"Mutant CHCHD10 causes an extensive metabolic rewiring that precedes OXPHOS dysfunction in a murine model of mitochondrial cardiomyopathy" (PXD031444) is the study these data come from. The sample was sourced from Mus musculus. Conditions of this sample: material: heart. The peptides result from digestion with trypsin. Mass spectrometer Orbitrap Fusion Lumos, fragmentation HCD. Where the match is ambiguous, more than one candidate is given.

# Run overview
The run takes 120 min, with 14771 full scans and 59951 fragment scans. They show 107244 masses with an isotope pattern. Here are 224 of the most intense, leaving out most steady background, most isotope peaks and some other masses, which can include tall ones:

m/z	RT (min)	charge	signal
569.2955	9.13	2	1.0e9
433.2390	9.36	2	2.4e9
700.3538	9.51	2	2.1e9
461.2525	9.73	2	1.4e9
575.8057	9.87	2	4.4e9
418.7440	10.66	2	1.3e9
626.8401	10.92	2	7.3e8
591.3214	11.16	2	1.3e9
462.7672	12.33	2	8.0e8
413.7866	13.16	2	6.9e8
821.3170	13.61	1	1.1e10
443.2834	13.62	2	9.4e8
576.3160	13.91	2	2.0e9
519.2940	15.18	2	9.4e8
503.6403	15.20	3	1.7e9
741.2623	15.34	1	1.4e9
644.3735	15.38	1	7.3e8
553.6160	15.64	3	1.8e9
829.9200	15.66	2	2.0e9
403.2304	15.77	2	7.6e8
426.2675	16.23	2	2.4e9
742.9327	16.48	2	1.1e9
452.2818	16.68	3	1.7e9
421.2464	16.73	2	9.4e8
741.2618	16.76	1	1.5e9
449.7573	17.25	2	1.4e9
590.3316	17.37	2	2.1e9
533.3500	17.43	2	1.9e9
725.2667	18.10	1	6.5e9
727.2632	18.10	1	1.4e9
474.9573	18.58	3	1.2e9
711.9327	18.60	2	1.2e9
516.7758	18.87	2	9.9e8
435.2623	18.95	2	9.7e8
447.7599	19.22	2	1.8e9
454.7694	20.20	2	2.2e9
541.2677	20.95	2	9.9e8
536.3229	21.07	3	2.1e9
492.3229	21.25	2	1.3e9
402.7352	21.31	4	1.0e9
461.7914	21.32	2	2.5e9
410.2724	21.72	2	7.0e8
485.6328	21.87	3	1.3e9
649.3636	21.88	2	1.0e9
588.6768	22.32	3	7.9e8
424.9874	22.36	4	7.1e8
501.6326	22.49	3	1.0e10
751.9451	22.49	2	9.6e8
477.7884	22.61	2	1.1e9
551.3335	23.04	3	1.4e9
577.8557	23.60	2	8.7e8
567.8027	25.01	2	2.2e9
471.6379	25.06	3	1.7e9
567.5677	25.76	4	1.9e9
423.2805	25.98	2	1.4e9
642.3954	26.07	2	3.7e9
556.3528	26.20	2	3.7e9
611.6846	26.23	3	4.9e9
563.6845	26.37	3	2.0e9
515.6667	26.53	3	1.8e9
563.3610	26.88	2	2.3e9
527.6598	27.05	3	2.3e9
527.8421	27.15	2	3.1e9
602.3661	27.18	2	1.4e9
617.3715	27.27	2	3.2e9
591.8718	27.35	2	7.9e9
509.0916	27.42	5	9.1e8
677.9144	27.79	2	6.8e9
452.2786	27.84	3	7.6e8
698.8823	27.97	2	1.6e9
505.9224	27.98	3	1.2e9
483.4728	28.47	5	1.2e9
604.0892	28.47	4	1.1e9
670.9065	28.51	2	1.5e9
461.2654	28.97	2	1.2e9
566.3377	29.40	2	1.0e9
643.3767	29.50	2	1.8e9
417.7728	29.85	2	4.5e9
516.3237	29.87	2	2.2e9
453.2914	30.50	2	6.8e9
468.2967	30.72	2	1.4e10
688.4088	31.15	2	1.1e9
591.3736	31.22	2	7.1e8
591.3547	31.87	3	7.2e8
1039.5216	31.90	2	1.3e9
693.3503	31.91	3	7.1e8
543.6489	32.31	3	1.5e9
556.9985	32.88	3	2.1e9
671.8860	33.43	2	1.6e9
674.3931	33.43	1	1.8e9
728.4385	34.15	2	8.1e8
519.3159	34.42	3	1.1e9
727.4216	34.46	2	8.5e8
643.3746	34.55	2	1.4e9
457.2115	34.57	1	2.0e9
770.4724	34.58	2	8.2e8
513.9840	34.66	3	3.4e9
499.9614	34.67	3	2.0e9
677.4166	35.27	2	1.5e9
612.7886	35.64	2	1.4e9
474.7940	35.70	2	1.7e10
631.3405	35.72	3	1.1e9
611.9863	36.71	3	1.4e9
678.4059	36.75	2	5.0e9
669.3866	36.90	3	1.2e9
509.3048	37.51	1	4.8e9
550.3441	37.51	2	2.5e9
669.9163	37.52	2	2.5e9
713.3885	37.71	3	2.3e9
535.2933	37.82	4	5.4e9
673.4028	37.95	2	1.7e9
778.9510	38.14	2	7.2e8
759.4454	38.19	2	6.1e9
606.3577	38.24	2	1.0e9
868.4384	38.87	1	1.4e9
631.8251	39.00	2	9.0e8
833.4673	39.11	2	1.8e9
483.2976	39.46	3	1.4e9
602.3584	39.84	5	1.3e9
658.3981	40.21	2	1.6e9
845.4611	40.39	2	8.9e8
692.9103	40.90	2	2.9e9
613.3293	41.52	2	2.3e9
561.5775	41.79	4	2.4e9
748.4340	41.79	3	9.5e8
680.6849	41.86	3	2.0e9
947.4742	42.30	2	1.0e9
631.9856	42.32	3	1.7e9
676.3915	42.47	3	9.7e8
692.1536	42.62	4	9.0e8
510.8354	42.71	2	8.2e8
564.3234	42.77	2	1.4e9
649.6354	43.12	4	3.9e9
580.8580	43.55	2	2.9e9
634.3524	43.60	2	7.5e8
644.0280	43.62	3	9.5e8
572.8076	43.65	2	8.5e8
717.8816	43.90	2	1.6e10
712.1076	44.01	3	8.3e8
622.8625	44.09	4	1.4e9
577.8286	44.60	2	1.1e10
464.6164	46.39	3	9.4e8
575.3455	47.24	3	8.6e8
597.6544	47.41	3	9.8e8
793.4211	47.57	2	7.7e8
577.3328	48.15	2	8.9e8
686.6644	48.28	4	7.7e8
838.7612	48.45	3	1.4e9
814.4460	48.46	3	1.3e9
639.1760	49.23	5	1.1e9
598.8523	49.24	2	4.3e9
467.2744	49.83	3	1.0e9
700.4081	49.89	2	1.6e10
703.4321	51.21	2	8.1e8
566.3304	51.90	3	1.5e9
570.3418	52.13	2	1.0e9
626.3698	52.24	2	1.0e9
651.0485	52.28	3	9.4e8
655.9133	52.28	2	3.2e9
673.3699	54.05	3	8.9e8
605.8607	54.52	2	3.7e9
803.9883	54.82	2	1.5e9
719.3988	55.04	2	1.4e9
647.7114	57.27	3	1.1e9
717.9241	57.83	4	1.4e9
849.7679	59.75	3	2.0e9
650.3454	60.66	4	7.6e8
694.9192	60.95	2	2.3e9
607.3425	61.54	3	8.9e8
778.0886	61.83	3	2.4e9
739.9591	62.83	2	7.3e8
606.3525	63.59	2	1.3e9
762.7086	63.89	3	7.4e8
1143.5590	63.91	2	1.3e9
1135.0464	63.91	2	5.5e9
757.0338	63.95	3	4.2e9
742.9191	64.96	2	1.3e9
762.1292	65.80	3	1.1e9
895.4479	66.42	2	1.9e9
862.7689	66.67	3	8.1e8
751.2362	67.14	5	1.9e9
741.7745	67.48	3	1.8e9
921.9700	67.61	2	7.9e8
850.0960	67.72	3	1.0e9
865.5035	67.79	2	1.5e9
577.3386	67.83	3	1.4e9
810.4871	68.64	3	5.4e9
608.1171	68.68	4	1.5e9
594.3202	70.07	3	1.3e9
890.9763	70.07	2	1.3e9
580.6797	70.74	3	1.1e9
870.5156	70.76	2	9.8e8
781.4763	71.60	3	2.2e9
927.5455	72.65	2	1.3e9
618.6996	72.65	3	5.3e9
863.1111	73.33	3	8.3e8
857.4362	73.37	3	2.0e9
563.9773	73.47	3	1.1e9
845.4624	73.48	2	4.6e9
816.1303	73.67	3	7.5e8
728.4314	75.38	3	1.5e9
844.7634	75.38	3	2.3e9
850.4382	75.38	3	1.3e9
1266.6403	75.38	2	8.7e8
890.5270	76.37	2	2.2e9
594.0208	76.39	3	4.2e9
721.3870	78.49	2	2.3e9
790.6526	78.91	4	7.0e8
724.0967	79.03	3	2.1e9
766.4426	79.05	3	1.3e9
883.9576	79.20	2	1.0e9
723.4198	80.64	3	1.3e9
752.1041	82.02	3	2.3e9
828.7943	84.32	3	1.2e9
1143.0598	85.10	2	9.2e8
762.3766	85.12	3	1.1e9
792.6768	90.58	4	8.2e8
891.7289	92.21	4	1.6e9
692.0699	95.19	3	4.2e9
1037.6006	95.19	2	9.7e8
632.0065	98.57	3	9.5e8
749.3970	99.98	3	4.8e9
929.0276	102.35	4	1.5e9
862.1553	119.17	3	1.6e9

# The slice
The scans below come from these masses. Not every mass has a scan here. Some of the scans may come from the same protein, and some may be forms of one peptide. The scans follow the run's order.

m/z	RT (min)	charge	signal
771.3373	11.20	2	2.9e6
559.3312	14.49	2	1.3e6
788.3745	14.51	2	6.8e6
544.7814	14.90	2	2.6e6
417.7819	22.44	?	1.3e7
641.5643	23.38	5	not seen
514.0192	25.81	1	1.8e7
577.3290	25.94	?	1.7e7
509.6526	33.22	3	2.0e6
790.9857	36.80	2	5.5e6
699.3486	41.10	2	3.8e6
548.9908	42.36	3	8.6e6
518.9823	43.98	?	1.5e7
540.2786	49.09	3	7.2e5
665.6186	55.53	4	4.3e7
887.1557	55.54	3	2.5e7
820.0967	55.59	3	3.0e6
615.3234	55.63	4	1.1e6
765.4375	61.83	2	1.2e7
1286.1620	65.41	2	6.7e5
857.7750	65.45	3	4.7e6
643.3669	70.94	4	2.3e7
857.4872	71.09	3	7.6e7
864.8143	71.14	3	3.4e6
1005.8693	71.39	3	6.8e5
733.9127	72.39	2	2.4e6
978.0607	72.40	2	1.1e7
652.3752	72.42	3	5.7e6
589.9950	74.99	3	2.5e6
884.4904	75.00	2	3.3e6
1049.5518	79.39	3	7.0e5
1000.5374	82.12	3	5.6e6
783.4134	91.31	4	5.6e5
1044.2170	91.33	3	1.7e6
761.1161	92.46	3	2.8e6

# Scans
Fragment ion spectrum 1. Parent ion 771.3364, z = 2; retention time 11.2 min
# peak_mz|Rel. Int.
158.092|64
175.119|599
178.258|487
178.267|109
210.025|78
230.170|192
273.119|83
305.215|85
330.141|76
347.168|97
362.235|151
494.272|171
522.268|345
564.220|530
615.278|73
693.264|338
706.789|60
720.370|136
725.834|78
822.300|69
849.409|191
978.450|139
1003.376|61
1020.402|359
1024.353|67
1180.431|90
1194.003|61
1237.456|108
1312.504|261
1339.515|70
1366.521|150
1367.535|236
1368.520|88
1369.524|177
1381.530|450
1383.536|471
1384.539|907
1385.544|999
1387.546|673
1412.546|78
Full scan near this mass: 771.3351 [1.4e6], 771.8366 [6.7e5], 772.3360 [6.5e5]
Candidates:
1. [TMTpro]-GC[Carbamidomethyl]PTEEGC[Carbamidomethyl]GDR (high)
Protein: Complement component C7 (C7, D3YXF5)
Matched peaks: 175.12 y1, 564.22 y5, 1020.40 y9, 522.27 b2, 693.26 y6, 1367.54 b10, 849.41 b5, 494.27 a2, 362.24 b1, 978.45 b6, 720.37 b4, 347.17 y3, 1180.43 y10, 305.22 cleaved tag, 273.12 y2-NH3, 330.14 y3-NH3, 822.30 y7, 158.09 y1-NH3, 1003.38 y9-NH3

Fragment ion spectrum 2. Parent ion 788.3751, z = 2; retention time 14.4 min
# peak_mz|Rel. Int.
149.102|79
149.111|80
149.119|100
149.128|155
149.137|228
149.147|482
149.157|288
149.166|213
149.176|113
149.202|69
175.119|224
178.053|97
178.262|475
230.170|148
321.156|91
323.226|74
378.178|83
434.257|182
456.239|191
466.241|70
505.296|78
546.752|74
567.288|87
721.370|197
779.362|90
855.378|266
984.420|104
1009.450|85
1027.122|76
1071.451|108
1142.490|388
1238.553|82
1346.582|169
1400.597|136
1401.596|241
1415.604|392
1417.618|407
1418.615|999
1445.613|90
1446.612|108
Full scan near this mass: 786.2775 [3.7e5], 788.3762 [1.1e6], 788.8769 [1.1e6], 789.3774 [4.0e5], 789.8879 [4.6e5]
Candidates:
1. [TMTpro]-EASEC[Carbamidomethyl]QTAGYR (high)
Protein: Complement component C7 (C7, D3YXF5)
Matched peaks: 1142.49 y10, 855.38 y7, 175.12 y1, 721.37 b4, 434.26 b1, 1071.45 y9, 984.42 y8, 321.16 y2-NH3, 779.36 precursor-H2O++, 567.29 y5, 1009.45 b6, 378.18 y3-NH3, 1238.55 b9, 505.30 b2, 466.24 y4

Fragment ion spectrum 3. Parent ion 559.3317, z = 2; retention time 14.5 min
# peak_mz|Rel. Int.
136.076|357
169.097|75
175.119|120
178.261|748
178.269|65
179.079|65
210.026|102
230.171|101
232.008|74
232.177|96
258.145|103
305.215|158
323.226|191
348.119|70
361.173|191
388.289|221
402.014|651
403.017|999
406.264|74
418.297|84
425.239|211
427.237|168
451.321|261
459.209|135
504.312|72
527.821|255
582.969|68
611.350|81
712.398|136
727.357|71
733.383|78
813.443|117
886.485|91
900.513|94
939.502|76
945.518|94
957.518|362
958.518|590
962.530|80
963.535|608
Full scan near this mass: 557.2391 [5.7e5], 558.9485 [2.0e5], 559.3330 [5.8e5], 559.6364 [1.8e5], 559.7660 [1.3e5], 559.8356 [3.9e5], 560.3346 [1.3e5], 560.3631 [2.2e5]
Candidates: no confident match

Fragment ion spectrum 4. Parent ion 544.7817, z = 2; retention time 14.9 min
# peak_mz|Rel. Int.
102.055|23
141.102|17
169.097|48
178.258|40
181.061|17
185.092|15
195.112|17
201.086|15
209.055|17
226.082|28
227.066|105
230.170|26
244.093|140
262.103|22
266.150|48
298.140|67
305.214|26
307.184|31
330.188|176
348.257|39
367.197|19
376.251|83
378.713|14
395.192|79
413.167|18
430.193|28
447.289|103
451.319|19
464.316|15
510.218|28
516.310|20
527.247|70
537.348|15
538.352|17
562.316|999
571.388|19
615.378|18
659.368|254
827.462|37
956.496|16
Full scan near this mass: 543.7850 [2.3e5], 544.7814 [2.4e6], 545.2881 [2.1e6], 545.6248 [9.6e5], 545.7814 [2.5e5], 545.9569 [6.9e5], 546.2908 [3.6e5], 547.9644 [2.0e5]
Candidates:
1. [TMTpro]-AADPPAEN (high)
Protein: Y-box-binding protein 1 (Ybx1, P62960)
Matched peaks: 562.32 b3, 659.37 b4, 244.09 y2-H2O, 447.29 b2, 376.25 b1, 395.19 int. PPAE, 527.25 y5, 298.14 int. PAE, 266.15 int. PPA, 169.10 int. PA, 348.26 a1, 827.46 b6, 430.19 y4, 510.22 y5-NH3, 305.21 cleaved tag, 102.06 imm(E), 262.10 y2, 413.17 y4-NH3, 141.10 int. PA-CO, 195.11 int. PP, 956.50 b7, 201.09 int. AE

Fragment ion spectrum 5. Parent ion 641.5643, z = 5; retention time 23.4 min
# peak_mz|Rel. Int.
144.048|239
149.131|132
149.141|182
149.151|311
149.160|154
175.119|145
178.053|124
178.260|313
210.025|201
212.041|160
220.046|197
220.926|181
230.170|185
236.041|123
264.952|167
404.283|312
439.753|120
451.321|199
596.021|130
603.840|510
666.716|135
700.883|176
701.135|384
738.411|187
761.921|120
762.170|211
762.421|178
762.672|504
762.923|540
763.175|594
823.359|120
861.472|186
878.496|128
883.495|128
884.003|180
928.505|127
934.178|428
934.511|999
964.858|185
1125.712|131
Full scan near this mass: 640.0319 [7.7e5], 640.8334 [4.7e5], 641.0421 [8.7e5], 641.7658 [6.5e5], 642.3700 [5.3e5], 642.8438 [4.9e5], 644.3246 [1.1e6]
Candidates:
1. [TMTpro]-VPASQPRPESK[TMTpro]PDSQIPPQRPQR (fairly high)
Protein: Ras GTPase-activating protein-binding protein 1 (G3bp1, P97855)
Matched peaks: 934.51 y22+++ 13C, 603.84 y10++, 934.18 y22+++, 404.28 b1, 738.41 b15+++, 861.47 y7-NH3, 175.12 y1, 666.72 b13+++, 596.02 b11+++, 883.50 b19+++, 878.50 y7, 439.75 y7++

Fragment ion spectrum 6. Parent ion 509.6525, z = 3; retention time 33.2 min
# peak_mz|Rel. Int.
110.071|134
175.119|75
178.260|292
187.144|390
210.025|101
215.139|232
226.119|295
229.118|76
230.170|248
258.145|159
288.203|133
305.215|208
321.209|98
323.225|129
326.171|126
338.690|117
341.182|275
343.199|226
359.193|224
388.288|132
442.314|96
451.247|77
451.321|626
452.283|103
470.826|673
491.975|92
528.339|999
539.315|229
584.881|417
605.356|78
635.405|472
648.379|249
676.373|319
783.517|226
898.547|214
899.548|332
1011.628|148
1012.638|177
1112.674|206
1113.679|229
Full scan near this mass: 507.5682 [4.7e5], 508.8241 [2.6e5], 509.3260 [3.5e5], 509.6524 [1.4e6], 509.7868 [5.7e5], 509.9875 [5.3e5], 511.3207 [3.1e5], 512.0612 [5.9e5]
Candidates:
1. SGITLDGK[TMTpro]K[TMTpro] (high)
Protein: Monofunctional C1-tetrahydrofolate synthase, mitochondrial (Mthfd1l, Q3V3R1)
Matched peaks: 528.34 y4++, 470.83 y3++, 451.32 y1, 635.41 y6++, 584.88 y5++, 187.14 int. IT-CO, 341.18 b4-H2O, 215.14 int. IT, 359.19 b4, 305.22 cleaved tag, 258.15 b3, 442.31 y2++, 605.36 int. DGK[TMTpro], 229.12 int. LD

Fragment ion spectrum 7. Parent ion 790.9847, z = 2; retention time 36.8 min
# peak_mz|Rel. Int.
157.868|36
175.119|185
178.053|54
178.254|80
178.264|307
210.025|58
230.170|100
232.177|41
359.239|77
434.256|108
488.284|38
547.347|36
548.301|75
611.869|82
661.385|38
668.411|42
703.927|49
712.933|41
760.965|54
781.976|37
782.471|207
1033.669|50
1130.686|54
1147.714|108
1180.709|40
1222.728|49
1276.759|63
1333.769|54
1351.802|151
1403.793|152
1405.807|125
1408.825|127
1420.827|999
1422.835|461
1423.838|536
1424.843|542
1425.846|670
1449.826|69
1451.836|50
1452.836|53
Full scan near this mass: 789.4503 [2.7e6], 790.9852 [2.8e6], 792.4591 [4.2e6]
Candidates:
1. [TMTpro]-ENLK[TMTpro]EIAR (high)
Protein: Methylmalonate-semialdehyde/malonate-semialdehyde dehydrogenase [acylating], mitochondrial (Aldh6a1, Q9EQ20)
Matched peaks: 782.47 precursor-NH3++, 175.12 y1, 1147.71 y7, 434.26 b1, 611.87 b5++, 359.24 y3, 548.30 b2, 1130.69 y7-NH3, 1033.67 y6, 1222.73 b5, 703.93 b7++, 668.41 b6++, 661.39 b3, 488.28 y4, 781.98 precursor-H2O++, 547.35 b4++

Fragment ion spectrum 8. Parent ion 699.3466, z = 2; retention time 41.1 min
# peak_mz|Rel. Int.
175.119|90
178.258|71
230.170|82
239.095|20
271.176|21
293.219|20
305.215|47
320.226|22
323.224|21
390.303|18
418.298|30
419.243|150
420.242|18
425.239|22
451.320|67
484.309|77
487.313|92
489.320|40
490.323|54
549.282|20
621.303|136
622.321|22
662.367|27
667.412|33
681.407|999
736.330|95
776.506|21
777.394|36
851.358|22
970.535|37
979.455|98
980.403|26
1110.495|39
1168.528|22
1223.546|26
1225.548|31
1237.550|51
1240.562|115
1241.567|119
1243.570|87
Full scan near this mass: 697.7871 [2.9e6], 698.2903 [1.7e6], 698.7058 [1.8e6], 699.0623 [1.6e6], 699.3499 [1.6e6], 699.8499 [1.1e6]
Candidates:
1. [TMTpro]-IEDDSDMIR (high)
Protein: Syntaxin-binding protein 3 (Stxbp3, Q60770)
Matched peaks: 419.24 y3, 621.30 y5, 979.46 b6, 736.33 y6, 175.12 y1, 305.22 cleaved tag, 1110.50 b7, 777.39 b4, 418.30 b1, 662.37 b3, 980.40 y8, 851.36 y7, 271.18 y2-NH3, 390.30 a1

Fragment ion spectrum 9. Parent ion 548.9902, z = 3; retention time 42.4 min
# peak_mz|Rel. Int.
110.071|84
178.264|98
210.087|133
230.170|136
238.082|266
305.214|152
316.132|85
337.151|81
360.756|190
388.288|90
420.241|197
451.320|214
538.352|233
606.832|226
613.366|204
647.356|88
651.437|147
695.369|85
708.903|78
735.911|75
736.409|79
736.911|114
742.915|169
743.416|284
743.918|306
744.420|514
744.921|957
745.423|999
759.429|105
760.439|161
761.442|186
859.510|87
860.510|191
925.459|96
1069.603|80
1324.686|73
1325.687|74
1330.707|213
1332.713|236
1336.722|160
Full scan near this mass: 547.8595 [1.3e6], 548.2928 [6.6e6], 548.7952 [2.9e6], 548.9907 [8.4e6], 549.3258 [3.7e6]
Candidates:
1. [TMTpro]-DFQTELRK[TMTpro] (fairly high)
Protein: Ubiquitin-associated domain-containing protein 1 (Ubac1, Q8VDI7)
Matched peaks: 451.32 y1, 613.37 y7++, 420.24 b1, 360.76 y3++, 305.21 cleaved tag, 925.46 b5, 695.37 b3

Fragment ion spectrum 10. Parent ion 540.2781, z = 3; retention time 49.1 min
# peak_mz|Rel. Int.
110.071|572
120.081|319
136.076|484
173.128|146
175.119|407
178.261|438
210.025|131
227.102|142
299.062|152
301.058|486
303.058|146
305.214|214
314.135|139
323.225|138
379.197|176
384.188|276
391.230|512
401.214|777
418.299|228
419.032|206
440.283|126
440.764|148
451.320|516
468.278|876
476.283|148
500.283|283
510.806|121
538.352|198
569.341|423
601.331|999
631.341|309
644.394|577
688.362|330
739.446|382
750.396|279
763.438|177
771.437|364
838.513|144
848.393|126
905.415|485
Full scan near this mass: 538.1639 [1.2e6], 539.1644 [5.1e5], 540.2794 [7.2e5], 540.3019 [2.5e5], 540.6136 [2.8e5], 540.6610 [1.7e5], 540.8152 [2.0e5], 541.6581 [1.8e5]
Candidates:
1. [TMTpro]-YYGC[Carbamidomethyl]GLTVPER (high)
Protein: Arsenite methyltransferase (As3mt, Q91WU5)
Matched peaks: 601.33 y5, 468.28 b1, 401.21 y3, 905.42 b5, 136.08 imm(Y), 175.12 y1, 771.44 y7, 688.36 b3, 631.34 b2, 500.28 y4, 384.19 y3-NH3, 305.21 cleaved tag, 227.10 int. PE, 440.28 a1, 848.39 b4

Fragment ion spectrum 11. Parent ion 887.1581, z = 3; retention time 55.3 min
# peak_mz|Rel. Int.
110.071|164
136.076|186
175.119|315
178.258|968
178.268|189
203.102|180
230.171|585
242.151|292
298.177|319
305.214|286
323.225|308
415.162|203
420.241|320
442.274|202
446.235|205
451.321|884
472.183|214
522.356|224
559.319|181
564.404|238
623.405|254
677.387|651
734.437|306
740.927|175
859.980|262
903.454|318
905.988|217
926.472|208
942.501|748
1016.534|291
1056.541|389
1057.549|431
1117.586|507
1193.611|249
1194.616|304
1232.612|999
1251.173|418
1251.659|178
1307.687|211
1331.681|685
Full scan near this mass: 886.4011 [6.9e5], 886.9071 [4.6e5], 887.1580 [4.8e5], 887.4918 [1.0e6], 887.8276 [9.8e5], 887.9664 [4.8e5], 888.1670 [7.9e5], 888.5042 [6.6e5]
Candidates:
1. [TMTpro]-SDK[TMTpro]WIDIHNPATNEVVGR (fairly high)
Protein: Methylmalonate-semialdehyde/malonate-semialdehyde dehydrogenase [acylating], mitochondrial (Aldh6a1, Q9EQ20)
Matched peaks: 942.50 y9, 677.39 b6++, 1057.55 y10 13C, 1056.54 y10, 175.12 y1, 1194.62 y11 13C, 305.21 cleaved tag, 1193.61 y11, 559.32 y5, 110.07 imm(H)

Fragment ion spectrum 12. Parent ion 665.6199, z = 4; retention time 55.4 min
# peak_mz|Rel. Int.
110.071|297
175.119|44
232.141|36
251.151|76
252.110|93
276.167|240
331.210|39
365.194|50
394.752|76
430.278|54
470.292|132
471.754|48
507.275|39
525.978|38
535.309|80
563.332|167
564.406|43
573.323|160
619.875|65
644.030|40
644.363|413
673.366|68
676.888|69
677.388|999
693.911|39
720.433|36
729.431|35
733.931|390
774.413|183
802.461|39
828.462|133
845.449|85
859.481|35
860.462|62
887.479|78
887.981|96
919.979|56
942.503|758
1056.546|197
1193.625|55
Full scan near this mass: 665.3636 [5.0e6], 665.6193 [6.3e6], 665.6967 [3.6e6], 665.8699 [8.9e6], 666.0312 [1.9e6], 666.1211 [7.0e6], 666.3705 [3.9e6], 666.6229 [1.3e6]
The same neutral mass as scan 11, in a different charge state and at about the same time. The peaks in common include scan 11's b6++, y1, y9 and y10.
Candidates:
1. [TMTpro]-SDK[TMTpro]WIDIHNPATNEVVGR (high)
Protein: Methylmalonate-semialdehyde/malonate-semialdehyde dehydrogenase [acylating], mitochondrial (Aldh6a1, Q9EQ20)
Matched peaks: 677.39 b6++, 942.50 y9, 733.93 b7++, 110.07 imm(H), 1056.55 y10, 774.41 y7, 563.33 b4++, 573.32 b9+++, 470.29 b3++, 252.11 int. HN, 845.45 y8, 535.31 b8+++, 251.15 int. IH, 673.37 y6, 619.88 b5++, 430.28 y4, 365.19 int. IHN, 471.75 y9++, 175.12 y1, 507.28 b2, 331.21 y3, 802.46 b8++, 232.14 y2, 859.48 b9++

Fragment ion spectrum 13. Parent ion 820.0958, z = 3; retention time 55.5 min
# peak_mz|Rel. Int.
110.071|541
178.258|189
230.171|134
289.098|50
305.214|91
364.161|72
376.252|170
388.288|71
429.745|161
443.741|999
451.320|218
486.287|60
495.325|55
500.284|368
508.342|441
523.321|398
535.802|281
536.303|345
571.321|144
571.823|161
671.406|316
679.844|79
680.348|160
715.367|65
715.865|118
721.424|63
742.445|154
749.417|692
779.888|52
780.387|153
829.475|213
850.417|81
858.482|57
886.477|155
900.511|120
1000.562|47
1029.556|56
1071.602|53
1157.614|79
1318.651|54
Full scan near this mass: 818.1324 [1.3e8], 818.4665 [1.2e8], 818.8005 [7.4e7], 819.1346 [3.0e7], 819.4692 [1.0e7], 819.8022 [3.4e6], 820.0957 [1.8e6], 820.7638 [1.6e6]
Candidates:
1. [TMTpro]-AFPEHLAAC[Carbamidomethyl]GAEASAYGK[TMTpro] (high)
Protein: NADH dehydrogenase [ubiquinone] 1 alpha subcomplex assembly factor 8 (Ndufaf8, A2AMZ4)
Matched peaks: 443.74 b5++, 749.42 b4, 110.07 imm(H), 508.34 y2, 523.32 b2, 500.28 b6++, 536.30 b7++ 13C, 671.41 y3, 535.80 b7++, 451.32 y1, 829.48 y5, 376.25 b1, 571.82 b8++ 13C, 886.48 b5, 742.45 y4, 571.32 b8++, 900.51 y6, 305.21 cleaved tag, 679.84 b10++, 1157.61 y9, 364.16 int. PEH, 715.37 b11++, 721.42 a4, 858.48 a5, 1029.56 y7, 495.33 a2, 779.89 b12++, 289.10 int. AC[Carbamidomethyl]G

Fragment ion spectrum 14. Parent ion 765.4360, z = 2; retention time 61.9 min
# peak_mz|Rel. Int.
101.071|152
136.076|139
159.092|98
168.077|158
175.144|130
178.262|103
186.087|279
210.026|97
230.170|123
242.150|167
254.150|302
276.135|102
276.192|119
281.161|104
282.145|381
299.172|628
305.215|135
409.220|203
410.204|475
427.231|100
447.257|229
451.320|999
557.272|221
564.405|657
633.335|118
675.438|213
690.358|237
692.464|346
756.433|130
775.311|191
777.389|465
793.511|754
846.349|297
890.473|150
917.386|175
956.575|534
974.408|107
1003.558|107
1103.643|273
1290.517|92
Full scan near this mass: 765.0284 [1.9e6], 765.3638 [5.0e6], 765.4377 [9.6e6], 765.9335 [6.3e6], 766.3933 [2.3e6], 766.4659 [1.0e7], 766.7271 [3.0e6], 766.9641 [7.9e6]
Candidates:
1. QGIQFYTQLK[TMTpro] (high)
Protein: Methylmalonate-semialdehyde/malonate-semialdehyde dehydrogenase [acylating], mitochondrial (Aldh6a1, Q9EQ20)
Matched peaks: 451.32 y1, 793.51 y4, 564.41 y2, 299.17 b3, 956.58 y5, 410.20 b4-NH3, 282.15 b3-NH3, 692.46 y3, 186.09 b2, 1103.64 y6, 557.27 b5-NH3, 675.44 y3-NH3, 409.22 b4-H2O, 242.15 int. IQ, 168.08 b2-H2O, 101.07 a1, 136.08 imm(Y), 305.22 cleaved tag, 756.43 precursor-H2O++, 281.16 b3-H2O, 276.14 int. QF, 427.23 b4

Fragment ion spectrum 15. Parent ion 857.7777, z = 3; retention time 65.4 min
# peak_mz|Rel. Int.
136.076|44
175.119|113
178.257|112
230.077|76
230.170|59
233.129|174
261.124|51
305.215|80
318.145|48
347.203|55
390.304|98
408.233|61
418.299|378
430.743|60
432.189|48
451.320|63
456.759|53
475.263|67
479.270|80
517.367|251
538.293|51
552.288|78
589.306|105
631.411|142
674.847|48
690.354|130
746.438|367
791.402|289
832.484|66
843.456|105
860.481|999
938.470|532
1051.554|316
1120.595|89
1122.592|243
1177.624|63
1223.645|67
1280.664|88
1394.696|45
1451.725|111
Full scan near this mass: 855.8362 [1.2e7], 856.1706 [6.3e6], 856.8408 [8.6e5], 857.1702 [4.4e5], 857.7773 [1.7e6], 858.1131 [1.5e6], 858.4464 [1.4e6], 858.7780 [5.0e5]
Candidates:
1. [TMTpro]-IVNDNPYGNGTAIFTTNGATAR (high)
Protein: Methylmalonate-semialdehyde/malonate-semialdehyde dehydrogenase [acylating], mitochondrial (Aldh6a1, Q9EQ20)
Matched peaks: 860.48 b5, 938.47 y9, 418.30 b1, 746.44 b4, 1051.55 y10, 791.40 y8, 517.37 b2, 1122.59 y11, 233.13 int. PY-CO, 631.41 b3, 690.35 y7, 175.12 y1, 1451.73 y15, 589.31 y6, 843.46 b5-NH3, 390.30 a1, 1120.60 b7, 1280.66 y13, 305.22 cleaved tag, 230.08 int. ND, 475.26 y5, 1223.65 y12, 832.48 a5, 1177.62 b8, 347.20 y3, 261.12 int. PY, 318.15 int. PYG, 432.19 int. NPYG, 1394.70 y14, 136.08 imm(Y)

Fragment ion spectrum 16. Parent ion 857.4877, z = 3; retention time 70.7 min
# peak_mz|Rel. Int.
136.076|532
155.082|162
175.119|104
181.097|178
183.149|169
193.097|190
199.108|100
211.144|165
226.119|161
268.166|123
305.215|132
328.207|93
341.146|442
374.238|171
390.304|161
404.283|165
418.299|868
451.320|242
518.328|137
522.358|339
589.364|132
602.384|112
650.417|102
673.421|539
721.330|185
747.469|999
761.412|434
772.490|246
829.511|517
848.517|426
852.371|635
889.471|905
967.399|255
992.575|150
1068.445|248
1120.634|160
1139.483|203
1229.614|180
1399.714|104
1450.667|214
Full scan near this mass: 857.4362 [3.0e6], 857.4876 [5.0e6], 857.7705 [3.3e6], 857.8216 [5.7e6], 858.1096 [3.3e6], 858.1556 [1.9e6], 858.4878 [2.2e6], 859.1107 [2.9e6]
Candidates:
1. [TMTpro]-VNAGDQPGADLGPLITPQAK[TMTpro] (high)
Protein: Methylmalonate-semialdehyde/malonate-semialdehyde dehydrogenase [acylating], mitochondrial (Aldh6a1, Q9EQ20)
Matched peaks: 747.47 y4, 889.47 b6, 341.15 int. DQP, 761.41 b5, 848.52 y5, 522.36 y2, 451.32 y1, 1229.61 b10, 374.24 y4++, 404.28 b1, 226.12 int. PGA, 518.33 b2, 589.36 b3, 305.22 cleaved tag, 268.17 int. LGP, 1399.71 b12, 650.42 y3
Another precursor seems to contribute: [TMTpro]-IPSAVGYQPTLATDMGTMQER (3+, m/z 857.44): 175.12 y1, 602.38 b3, 673.42 b4, 721.33 y6, 772.49 b5, 829.51 b6, 852.37 y7, 967.40 y8, 992.58 b7, 1068.45 y9, 1120.63 b8, 1139.48 y10, 1450.67 y13

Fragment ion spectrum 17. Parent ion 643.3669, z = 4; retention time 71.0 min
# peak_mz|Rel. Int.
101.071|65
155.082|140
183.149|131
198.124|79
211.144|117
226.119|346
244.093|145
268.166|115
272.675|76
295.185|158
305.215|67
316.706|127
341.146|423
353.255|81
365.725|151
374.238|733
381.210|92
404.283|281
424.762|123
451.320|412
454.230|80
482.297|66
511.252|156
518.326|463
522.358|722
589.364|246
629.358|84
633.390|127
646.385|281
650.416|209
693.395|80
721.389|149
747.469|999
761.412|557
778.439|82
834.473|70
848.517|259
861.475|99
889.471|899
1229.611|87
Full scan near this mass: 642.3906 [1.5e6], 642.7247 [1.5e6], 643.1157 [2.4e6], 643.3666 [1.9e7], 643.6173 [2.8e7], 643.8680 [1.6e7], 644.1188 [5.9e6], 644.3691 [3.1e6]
The same neutral mass as scan 16, at another charge and at about the same time. The peaks in common include that scan's b6, b10, y1, y2, y3, y4, y4++ and y5.
Candidates:
1. [TMTpro]-VNAGDQPGADLGPLITPQAK[TMTpro] (high)
Protein: Methylmalonate-semialdehyde/malonate-semialdehyde dehydrogenase [acylating], mitochondrial (Aldh6a1, Q9EQ20)
Matched peaks: 747.47 y4, 889.47 b6, 374.24 y4++, 522.36 y2, 761.41 b5, 518.33 b2, 341.15 int. DQP, 451.32 y1, 226.12 int. QP, 404.28 b1, 646.39 b4, 848.52 y5, 589.36 b3, 650.42 y3, 511.25 int. PGADLG, 365.73 y4-NH3++, 244.09 int. DQ, 155.08 int. PG, 183.15 int. PL-CO, 633.39 y3-NH3, 424.76 y5++, 211.14 int. PL, 268.17 int. LGP, 861.48 a6, 1229.61 b10, 629.36 b4-NH3, 454.23 int. PGADL, 198.12 int. QP-CO, 305.22 cleaved tag, 101.07 imm(Q)

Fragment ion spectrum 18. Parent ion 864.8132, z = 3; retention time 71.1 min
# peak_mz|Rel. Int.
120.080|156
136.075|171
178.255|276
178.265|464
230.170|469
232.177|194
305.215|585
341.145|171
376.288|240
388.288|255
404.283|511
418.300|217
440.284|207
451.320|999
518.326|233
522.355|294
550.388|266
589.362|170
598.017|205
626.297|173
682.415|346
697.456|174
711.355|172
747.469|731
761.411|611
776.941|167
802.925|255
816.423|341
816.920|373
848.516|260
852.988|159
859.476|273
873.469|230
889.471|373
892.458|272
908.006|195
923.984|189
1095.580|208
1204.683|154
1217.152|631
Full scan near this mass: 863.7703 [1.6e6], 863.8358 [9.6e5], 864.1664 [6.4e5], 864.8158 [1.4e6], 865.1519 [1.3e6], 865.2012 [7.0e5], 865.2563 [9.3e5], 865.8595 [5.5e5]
Candidates:
1. [TMTpro]-VNAGDQPGADLGPLITPQAK[TMTpro] plus a sodium ion in place of a proton (+21.982 Da), site not determined (low)
Protein: Methylmalonate-semialdehyde/malonate-semialdehyde dehydrogenase [acylating], mitochondrial (Aldh6a1, Q9EQ20), if the peptide is right
Matched peaks: 451.32 y1, 747.47 y4, 761.41 b5, 305.22 cleaved tag, 404.28 b1, 889.47 b6, 522.36 y2, 848.52 y5, 376.29 a1, 518.33 b2, 908.01 y15-NH3++, 341.15 int. DQP, 589.36 b3

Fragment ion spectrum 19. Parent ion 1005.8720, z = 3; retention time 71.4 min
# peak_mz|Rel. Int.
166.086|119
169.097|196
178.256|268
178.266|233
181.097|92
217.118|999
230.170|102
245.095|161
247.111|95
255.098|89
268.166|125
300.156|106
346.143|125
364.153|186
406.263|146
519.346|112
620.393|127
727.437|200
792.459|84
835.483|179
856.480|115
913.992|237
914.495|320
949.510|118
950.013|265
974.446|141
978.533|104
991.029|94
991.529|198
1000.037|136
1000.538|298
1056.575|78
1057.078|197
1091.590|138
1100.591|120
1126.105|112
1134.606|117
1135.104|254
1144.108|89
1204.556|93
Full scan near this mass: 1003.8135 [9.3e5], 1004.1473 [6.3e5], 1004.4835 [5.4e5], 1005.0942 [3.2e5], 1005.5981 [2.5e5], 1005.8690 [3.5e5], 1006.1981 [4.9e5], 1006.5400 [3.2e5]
Candidates:
1. [TMTpro]-TITSQWK[TMTpro]EEDATLSSPAVVM[Oxidation]PT (high)
Protein: Methylmalonate-semialdehyde/malonate-semialdehyde dehydrogenase [acylating], mitochondrial (Aldh6a1, Q9EQ20)
Matched peaks: 217.12 y2, 914.50 b10++ 13C, 1000.54 b12++ 13C, 950.01 b11++ 13C, 1135.10 b15-NH3++, 913.99 b10++, 727.44 b7++, 991.53 b12-NH3++, 169.10 int. PA, 364.15 y3, 835.48 b5, 245.10 int. M[Oxidation]P, 406.26 b1, 1000.04 b12++, 620.39 b3, 268.17 int. PAV, 346.14 y3-H2O, 949.51 b11++, 1134.61 b15-H2O++, 856.48 b9++, 519.35 b2, 300.16 y3-CH4SO, 247.11 int. VM[Oxidation], 991.03 b12-H2O++, 1056.58 b13++

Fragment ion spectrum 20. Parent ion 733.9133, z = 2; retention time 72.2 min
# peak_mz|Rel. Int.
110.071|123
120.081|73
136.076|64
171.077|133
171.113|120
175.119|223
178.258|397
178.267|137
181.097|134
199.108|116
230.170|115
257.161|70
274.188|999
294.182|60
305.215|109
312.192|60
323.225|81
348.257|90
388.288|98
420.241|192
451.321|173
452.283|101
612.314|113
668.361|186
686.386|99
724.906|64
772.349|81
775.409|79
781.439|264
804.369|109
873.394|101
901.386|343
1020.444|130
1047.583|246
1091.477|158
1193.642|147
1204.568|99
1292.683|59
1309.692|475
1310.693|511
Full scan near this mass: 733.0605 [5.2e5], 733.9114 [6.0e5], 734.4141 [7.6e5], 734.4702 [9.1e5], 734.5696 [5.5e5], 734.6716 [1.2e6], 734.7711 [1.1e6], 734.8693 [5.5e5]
Candidates:
1. [TMTpro]-DFTLPISDVR (high)
Protein: Monofunctional C1-tetrahydrofolate synthase, mitochondrial (Mthfd1l, Q3V3R1)
Matched peaks: 274.19 y2, 781.44 b4, 1047.58 y9, 175.12 y1, 420.24 b1, 668.36 b3, 1193.64 b8, 305.22 cleaved tag, 686.39 y6, 120.08 imm(F), 257.16 y2-NH3, 724.91 precursor-H2O++, 312.19 int. TLP, 294.18 int. TLP-H2O, 1292.68 b9

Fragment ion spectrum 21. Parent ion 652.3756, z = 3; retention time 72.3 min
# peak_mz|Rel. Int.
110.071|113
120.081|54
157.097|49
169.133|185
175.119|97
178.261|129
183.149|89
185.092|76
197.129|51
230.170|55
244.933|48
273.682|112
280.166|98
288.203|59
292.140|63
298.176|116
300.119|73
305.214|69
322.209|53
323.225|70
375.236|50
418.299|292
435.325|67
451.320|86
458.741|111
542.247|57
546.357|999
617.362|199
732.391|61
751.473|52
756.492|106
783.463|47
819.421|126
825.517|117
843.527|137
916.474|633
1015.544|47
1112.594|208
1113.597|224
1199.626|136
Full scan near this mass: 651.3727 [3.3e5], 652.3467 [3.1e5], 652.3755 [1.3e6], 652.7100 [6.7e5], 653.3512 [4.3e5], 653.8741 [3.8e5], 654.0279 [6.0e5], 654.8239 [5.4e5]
Candidates:
1. [TMTpro]-LQPLSPVPSDIEISR (high)
Protein: Monofunctional C1-tetrahydrofolate synthase, mitochondrial (Mthfd1l, Q3V3R1)
Matched peaks: 546.36 b2, 916.47 y8, 418.30 b1, 1113.60 y10 13C, 1112.59 y10, 617.36 y5, 169.13 int. PV-CO, 843.53 b5, 1199.63 y11, 819.42 y7, 825.52 b5-H2O, 298.18 int. PLS, 458.74 y8++, 756.49 b4, 280.17 int. PLS-H2O, 175.12 y1, 185.09 int. SP, 300.12 int. PSD, 305.21 cleaved tag, 732.39 y6, 542.25 int. PSDIE, 197.13 int. PV, 375.24 y3, 157.10 int. SP-CO, 1015.54 y9

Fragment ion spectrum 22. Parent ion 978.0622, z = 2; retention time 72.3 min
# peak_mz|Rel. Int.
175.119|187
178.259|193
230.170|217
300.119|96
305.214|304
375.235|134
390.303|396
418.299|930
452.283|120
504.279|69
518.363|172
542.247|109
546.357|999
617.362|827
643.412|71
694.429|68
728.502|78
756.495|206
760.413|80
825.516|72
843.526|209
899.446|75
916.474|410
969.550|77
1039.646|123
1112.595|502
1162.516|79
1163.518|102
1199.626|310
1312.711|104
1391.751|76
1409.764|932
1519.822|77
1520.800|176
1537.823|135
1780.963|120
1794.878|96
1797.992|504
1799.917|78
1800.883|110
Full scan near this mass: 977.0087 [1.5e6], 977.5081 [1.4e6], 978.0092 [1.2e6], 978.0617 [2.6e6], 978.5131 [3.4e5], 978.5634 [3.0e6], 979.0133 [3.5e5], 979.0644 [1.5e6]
The same neutral mass as scan 21, in a different charge state and at about the same time. Recurring here: scan 21's b4, b5, y1, y3, y5, y8, y10 and y11.
Candidates:
1. [TMTpro]-LQPLSPVPSDIEISR (high)
Protein: Monofunctional C1-tetrahydrofolate synthase, mitochondrial (Mthfd1l, Q3V3R1)
Matched peaks: 546.36 b2, 1409.76 y13, 418.30 b1, 617.36 y5, 1112.60 y10, 916.47 y8, 390.30 a1, 1199.63 y11, 305.21 cleaved tag, 843.53 b5, 756.50 b4, 175.12 y1, 1520.80 y14-NH3, 518.36 a2, 1537.82 y14, 375.24 y3, 1039.65 b7, 542.25 int. PSDIE, 1312.71 y12, 300.12 int. PSD, 760.41 y14-H2O++, 728.50 a4, 969.55 precursor-NH3++, 1519.82 y14-H2O, 1391.75 y13-H2O, 899.45 y8-NH3, 825.52 b5-H2O, 643.41 b3, 504.28 y4

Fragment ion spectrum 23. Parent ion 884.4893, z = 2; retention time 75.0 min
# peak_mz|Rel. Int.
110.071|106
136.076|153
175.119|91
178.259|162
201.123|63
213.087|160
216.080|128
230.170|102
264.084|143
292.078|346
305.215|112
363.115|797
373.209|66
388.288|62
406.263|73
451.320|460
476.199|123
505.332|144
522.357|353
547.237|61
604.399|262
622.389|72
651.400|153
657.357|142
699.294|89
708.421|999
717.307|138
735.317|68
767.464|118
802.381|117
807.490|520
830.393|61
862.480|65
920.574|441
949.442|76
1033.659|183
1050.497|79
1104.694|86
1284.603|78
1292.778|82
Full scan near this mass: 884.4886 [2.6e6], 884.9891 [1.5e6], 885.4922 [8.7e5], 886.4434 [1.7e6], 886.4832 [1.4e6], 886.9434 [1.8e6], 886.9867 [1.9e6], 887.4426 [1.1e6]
Candidates:
1. C[Carbamidomethyl]MALSTAILVGEAK[TMTpro] (high)
Protein: Methylmalonate-semialdehyde/malonate-semialdehyde dehydrogenase [acylating], mitochondrial (Aldh6a1, Q9EQ20)
Matched peaks: 708.42 y4, 363.12 b3, 807.49 y5, 451.32 y1, 920.57 y6, 522.36 y2, 292.08 b2, 1033.66 y7, 651.40 y3, 505.33 y2-NH3, 264.08 a2, 717.31 b7-H2O, 476.20 b4, 305.22 cleaved tag, 1104.69 y8, 1292.78 y10, 735.32 b7, 373.21 int. ALST, 201.12 int. LS, 830.39 b8-H2O

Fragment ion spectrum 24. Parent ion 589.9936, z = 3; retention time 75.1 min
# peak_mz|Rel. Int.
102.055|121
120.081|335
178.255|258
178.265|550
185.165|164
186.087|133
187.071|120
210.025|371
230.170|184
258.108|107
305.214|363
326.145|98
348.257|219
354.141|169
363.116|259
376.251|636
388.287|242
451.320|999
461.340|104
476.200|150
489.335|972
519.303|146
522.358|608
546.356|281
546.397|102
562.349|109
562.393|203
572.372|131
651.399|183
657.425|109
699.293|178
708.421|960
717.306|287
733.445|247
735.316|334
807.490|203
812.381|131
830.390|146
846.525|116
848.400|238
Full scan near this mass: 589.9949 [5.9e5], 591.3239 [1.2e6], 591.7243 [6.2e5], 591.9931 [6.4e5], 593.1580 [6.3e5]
The same neutral mass as scan 23, at another charge and at about the same time. The peaks in common include that scan's b3, b4, b7, y1, y2, y3, y4 and y5.
Candidates:
1. C[Carbamidomethyl]MALSTAILVGEAK[TMTpro] (high)
Protein: Methylmalonate-semialdehyde/malonate-semialdehyde dehydrogenase [acylating], mitochondrial (Aldh6a1, Q9EQ20)
Matched peaks: 451.32 y1, 708.42 y4, 522.36 y2, 305.21 cleaved tag, 735.32 b7, 717.31 b7-H2O, 363.12 b3, 848.40 b8, 807.49 y5, 651.40 y3, 476.20 b4, 830.39 b8-H2O, 102.06 imm(E), 258.11 int. GEA

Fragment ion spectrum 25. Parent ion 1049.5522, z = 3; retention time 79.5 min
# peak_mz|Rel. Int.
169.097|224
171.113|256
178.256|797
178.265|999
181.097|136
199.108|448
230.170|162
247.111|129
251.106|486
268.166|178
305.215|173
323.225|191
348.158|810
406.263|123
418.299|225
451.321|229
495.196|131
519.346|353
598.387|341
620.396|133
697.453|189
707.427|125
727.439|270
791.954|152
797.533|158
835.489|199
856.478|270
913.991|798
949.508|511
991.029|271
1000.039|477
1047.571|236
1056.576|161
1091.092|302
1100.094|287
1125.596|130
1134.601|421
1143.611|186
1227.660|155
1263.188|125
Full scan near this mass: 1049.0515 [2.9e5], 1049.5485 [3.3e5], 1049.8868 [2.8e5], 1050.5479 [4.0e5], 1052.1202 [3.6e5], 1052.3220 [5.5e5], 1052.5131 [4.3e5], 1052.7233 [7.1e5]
Against scan 19, the neutral mass is about 131.04 Da heavier. Recurring here: that scan's b3, b5, b7++, b9++, b10++, b11++, b12++ and b13++. Moved by the same mass: scan 19's y2 to 348.16 (y3 here), y3 to 495.20 (y4 here).
Candidates:
1. [TMTpro]-TITSQWK[TMTpro]EEDATLSSPAVVM[Oxidation]PTM (high)
Protein: Methylmalonate-semialdehyde/malonate-semialdehyde dehydrogenase [acylating], mitochondrial (Aldh6a1, Q9EQ20)
Matched peaks: 348.16 y3, 913.99 b10++, 949.51 b11++, 251.11 y2, 1000.04 b12++, 199.11 int. PT, 1134.60 b15-H2O++, 519.35 b2, 1091.09 b14-H2O++, 1100.09 b14++, 991.03 b12-H2O++, 856.48 b9++, 727.44 b7++, 171.11 int. AV, 1047.57 b13-H2O++, 169.10 int. PA, 835.49 b5, 1143.61 b15++, 268.17 int. PAV, 305.22 cleaved tag, 1056.58 b13++, 1227.66 b17++, 791.95 b8++, 181.10 int. PT-H2O, 620.40 b3, 495.20 y4, 247.11 int. VM[Oxidation], 707.43 b4, 406.26 b1

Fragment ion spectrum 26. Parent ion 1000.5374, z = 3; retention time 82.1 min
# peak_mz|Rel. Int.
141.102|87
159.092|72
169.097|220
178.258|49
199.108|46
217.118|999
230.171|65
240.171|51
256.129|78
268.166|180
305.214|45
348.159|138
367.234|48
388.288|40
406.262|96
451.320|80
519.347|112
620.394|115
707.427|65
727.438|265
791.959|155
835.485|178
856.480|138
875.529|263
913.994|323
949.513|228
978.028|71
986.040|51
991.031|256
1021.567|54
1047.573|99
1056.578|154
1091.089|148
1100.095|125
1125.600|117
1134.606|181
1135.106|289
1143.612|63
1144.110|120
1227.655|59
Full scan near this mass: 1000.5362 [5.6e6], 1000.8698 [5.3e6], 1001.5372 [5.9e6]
Compared with scan 19, this peptide measures about 16.00 Da lighter. Recurring here: that scan's b3, b5, b7++, b9++, b10++, b11++, b13++ and y2. Moved by the same mass: that scan's y3 to 348.16.
Candidates:
1. [TMTpro]-TITSQWK[TMTpro]EEDATLSSPAVVMPT (high)
Protein: Methylmalonate-semialdehyde/malonate-semialdehyde dehydrogenase [acylating], mitochondrial (Aldh6a1, Q9EQ20)
Matched peaks: 217.12 y2, 913.99 b10++, 1135.11 b15-NH3++, 727.44 b7++, 991.03 b12-H2O++, 949.51 b11++, 169.10 int. PA, 1134.61 b15-H2O++, 268.17 int. PAV, 835.49 b5, 791.96 b8++, 1056.58 b13++, 1091.09 b14-H2O++, 856.48 b9++, 348.16 y3, 1100.10 b14++, 1144.11 b15++ 13C, 620.39 b3, 519.35 b2, 1047.57 b13-H2O++, 406.26 b1, 141.10 int. PA-CO, 256.13 int. SPA, 159.09 imm(W), 707.43 b4, 1143.61 b15++, 1227.66 b17++, 1021.57 b6, 367.23 int. PAVV, 199.11 y2-H2O, 305.21 cleaved tag

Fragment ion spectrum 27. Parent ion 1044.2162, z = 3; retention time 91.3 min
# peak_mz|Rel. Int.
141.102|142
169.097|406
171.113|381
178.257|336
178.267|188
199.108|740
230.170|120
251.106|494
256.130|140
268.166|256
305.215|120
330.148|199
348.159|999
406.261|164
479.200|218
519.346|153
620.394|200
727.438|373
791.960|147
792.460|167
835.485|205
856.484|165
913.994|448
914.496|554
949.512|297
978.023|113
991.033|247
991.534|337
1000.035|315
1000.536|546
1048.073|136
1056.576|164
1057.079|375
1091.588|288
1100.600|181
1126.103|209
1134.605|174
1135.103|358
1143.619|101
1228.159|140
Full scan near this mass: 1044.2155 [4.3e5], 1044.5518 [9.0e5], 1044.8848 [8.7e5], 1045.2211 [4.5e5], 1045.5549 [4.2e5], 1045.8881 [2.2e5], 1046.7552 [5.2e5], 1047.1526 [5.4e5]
Against scan 25, the neutral mass is about 16.01 Da lighter. The peaks in common include that scan's b9++, b10++, b11++, b12++, b13++, b15++, y2 and y3. Moved by the same mass: scan 25's y4 to 479.20.
Candidates:
1. [TMTpro]-TITSQWK[TMTpro]EEDATLSSPAVVMPTM (high)
Protein: Methylmalonate-semialdehyde/malonate-semialdehyde dehydrogenase [acylating], mitochondrial (Aldh6a1, Q9EQ20)
Matched peaks: 348.16 y3, 199.11 int. PT, 914.50 b10++ 13C, 1000.54 b12++ 13C, 251.11 y2, 913.99 b10++, 169.10 int. PA, 171.11 int. AV, 1057.08 b13++ 13C, 727.44 b7++, 1135.10 b15-NH3++, 991.53 b12-H2O++ 13C, 1000.04 b12++, 949.51 b11++, 1091.59 b14-NH3++, 268.17 int. PAV, 991.03 b12-H2O++, 479.20 y4, 835.49 b5, 620.39 b3, 330.15 y3-H2O, 1134.61 b15-H2O++, 792.46 b8++ 13C, 856.48 b9++, 406.26 b1, 1056.58 b13++, 519.35 b2, 791.96 b8++, 141.10 int. PA-CO, 256.13 int. SPA, 1048.07 b13-NH3++, 305.22 cleaved tag, 1143.62 b15++

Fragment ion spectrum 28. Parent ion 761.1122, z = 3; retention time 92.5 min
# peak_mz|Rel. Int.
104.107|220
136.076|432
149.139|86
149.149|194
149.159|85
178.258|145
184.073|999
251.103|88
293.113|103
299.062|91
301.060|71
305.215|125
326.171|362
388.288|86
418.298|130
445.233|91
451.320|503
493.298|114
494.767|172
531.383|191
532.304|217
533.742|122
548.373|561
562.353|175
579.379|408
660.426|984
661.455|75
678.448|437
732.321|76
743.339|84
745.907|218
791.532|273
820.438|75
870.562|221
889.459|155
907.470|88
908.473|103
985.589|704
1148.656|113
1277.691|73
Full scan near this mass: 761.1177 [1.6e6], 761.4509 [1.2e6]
Candidates:
1. [TMTpro]-LIEPLDYENVIVQK[TMTpro] (fairly high)
Protein: Dedicator of cytokinesis protein 9 (Dock9, Q8BIK4)
Matched peaks: 660.43 b3, 985.59 b6, 451.32 y1, 678.45 y3, 136.08 imm(Y), 579.38 y2, 326.17 int. PLD, 791.53 y4, 870.56 b5, 531.38 b2, 562.35 y2-NH3, 418.30 b1, 305.22 cleaved tag, 1148.66 b7, 293.11 int. YE, 732.32 int. PLDYEN, 1277.69 b8

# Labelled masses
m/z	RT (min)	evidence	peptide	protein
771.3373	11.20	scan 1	[TMTpro]-GC[Carbamidomethyl]PTEEGC[Carbamidomethyl]GDR	C7
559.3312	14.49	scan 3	no label	-
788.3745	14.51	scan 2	[TMTpro]-EASEC[Carbamidomethyl]QTAGYR	C7
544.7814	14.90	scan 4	[TMTpro]-AADPPAEN	Ybx1
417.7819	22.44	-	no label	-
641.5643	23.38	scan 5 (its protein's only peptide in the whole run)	[TMTpro]-VPASQPRPESK[TMTpro]PDSQIPPQRPQR	G3bp1 (rests on one peptide)
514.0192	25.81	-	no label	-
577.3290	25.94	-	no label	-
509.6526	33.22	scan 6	SGITLDGK[TMTpro]K[TMTpro]	Mthfd1l
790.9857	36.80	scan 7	[TMTpro]-ENLK[TMTpro]EIAR	Aldh6a1
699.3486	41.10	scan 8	[TMTpro]-IEDDSDMIR	Stxbp3
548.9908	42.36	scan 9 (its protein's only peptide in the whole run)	[TMTpro]-DFQTELRK[TMTpro]	Ubac1 (rests on one peptide)
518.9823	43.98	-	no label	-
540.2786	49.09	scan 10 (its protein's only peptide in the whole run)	[TMTpro]-YYGC[Carbamidomethyl]GLTVPER	As3mt (rests on one peptide)
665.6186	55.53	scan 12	[TMTpro]-SDK[TMTpro]WIDIHNPATNEVVGR	Aldh6a1
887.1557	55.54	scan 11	[TMTpro]-SDK[TMTpro]WIDIHNPATNEVVGR	Aldh6a1
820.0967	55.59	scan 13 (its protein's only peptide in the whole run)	[TMTpro]-AFPEHLAAC[Carbamidomethyl]GAEASAYGK[TMTpro]	Ndufaf8 (rests on one peptide)
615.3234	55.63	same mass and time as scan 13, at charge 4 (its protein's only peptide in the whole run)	[TMTpro]-AFPEHLAAC[Carbamidomethyl]GAEASAYGK[TMTpro]	Ndufaf8 (rests on one peptide)
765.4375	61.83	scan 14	QGIQFYTQLK[TMTpro]	Aldh6a1
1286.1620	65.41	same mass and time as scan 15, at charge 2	[TMTpro]-IVNDNPYGNGTAIFTTNGATAR	Aldh6a1
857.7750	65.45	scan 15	[TMTpro]-IVNDNPYGNGTAIFTTNGATAR	Aldh6a1
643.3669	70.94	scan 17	[TMTpro]-VNAGDQPGADLGPLITPQAK[TMTpro]	Aldh6a1
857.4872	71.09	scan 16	[TMTpro]-VNAGDQPGADLGPLITPQAK[TMTpro]	Aldh6a1
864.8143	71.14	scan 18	[TMTpro]-VNAGDQPGADLGPLITPQAK[TMTpro] with a sodium ion in place of a proton (+21.982 Da) (unlocalised) (only a guess)	Aldh6a1, if the peptide is right
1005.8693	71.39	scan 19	[TMTpro]-TITSQWK[TMTpro]EEDATLSSPAVVM[Oxidation]PT	Aldh6a1
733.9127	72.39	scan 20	[TMTpro]-DFTLPISDVR	Mthfd1l
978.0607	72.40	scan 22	[TMTpro]-LQPLSPVPSDIEISR	Mthfd1l
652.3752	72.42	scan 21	[TMTpro]-LQPLSPVPSDIEISR	Mthfd1l
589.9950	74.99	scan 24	C[Carbamidomethyl]MALSTAILVGEAK[TMTpro]	Aldh6a1
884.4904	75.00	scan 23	C[Carbamidomethyl]MALSTAILVGEAK[TMTpro]	Aldh6a1
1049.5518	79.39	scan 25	[TMTpro]-TITSQWK[TMTpro]EEDATLSSPAVVM[Oxidation]PTM	Aldh6a1
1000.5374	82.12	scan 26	[TMTpro]-TITSQWK[TMTpro]EEDATLSSPAVVMPT	Aldh6a1
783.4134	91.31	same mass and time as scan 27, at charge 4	[TMTpro]-TITSQWK[TMTpro]EEDATLSSPAVVMPTM	Aldh6a1
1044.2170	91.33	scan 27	[TMTpro]-TITSQWK[TMTpro]EEDATLSSPAVVMPTM	Aldh6a1
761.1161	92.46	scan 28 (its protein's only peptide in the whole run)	[TMTpro]-LIEPLDYENVIVQK[TMTpro]	Dock9 (rests on one peptide)

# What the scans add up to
- Scans 1 and 2: 2 peptides of Complement component C7 (C7, D3YXF5). These scans cover residues 78-88 and 794-804 of its 845 residues.
- Scans 6, 20, 21 and 22: 3 peptides of Monofunctional C1-tetrahydrofolate synthase, mitochondrial (Mthfd1l, Q3V3R1). These scans cover residues 213-221, 352-366 and 925-934 of its 977 residues.
- Scans 7, 11, 12, 14, 15, 16, 17, 19, 23, 24, 25, 26 and 27: 8 peptides of Methylmalonate-semialdehyde/malonate-semialdehyde dehydrogenase [acylating], mitochondrial (Aldh6a1, Q9EQ20). These scans cover residues 53-70, 114-121, 317-330, 345-364, 437-458 and 501-533 of its 535 residues. Scan 18 may belong here too.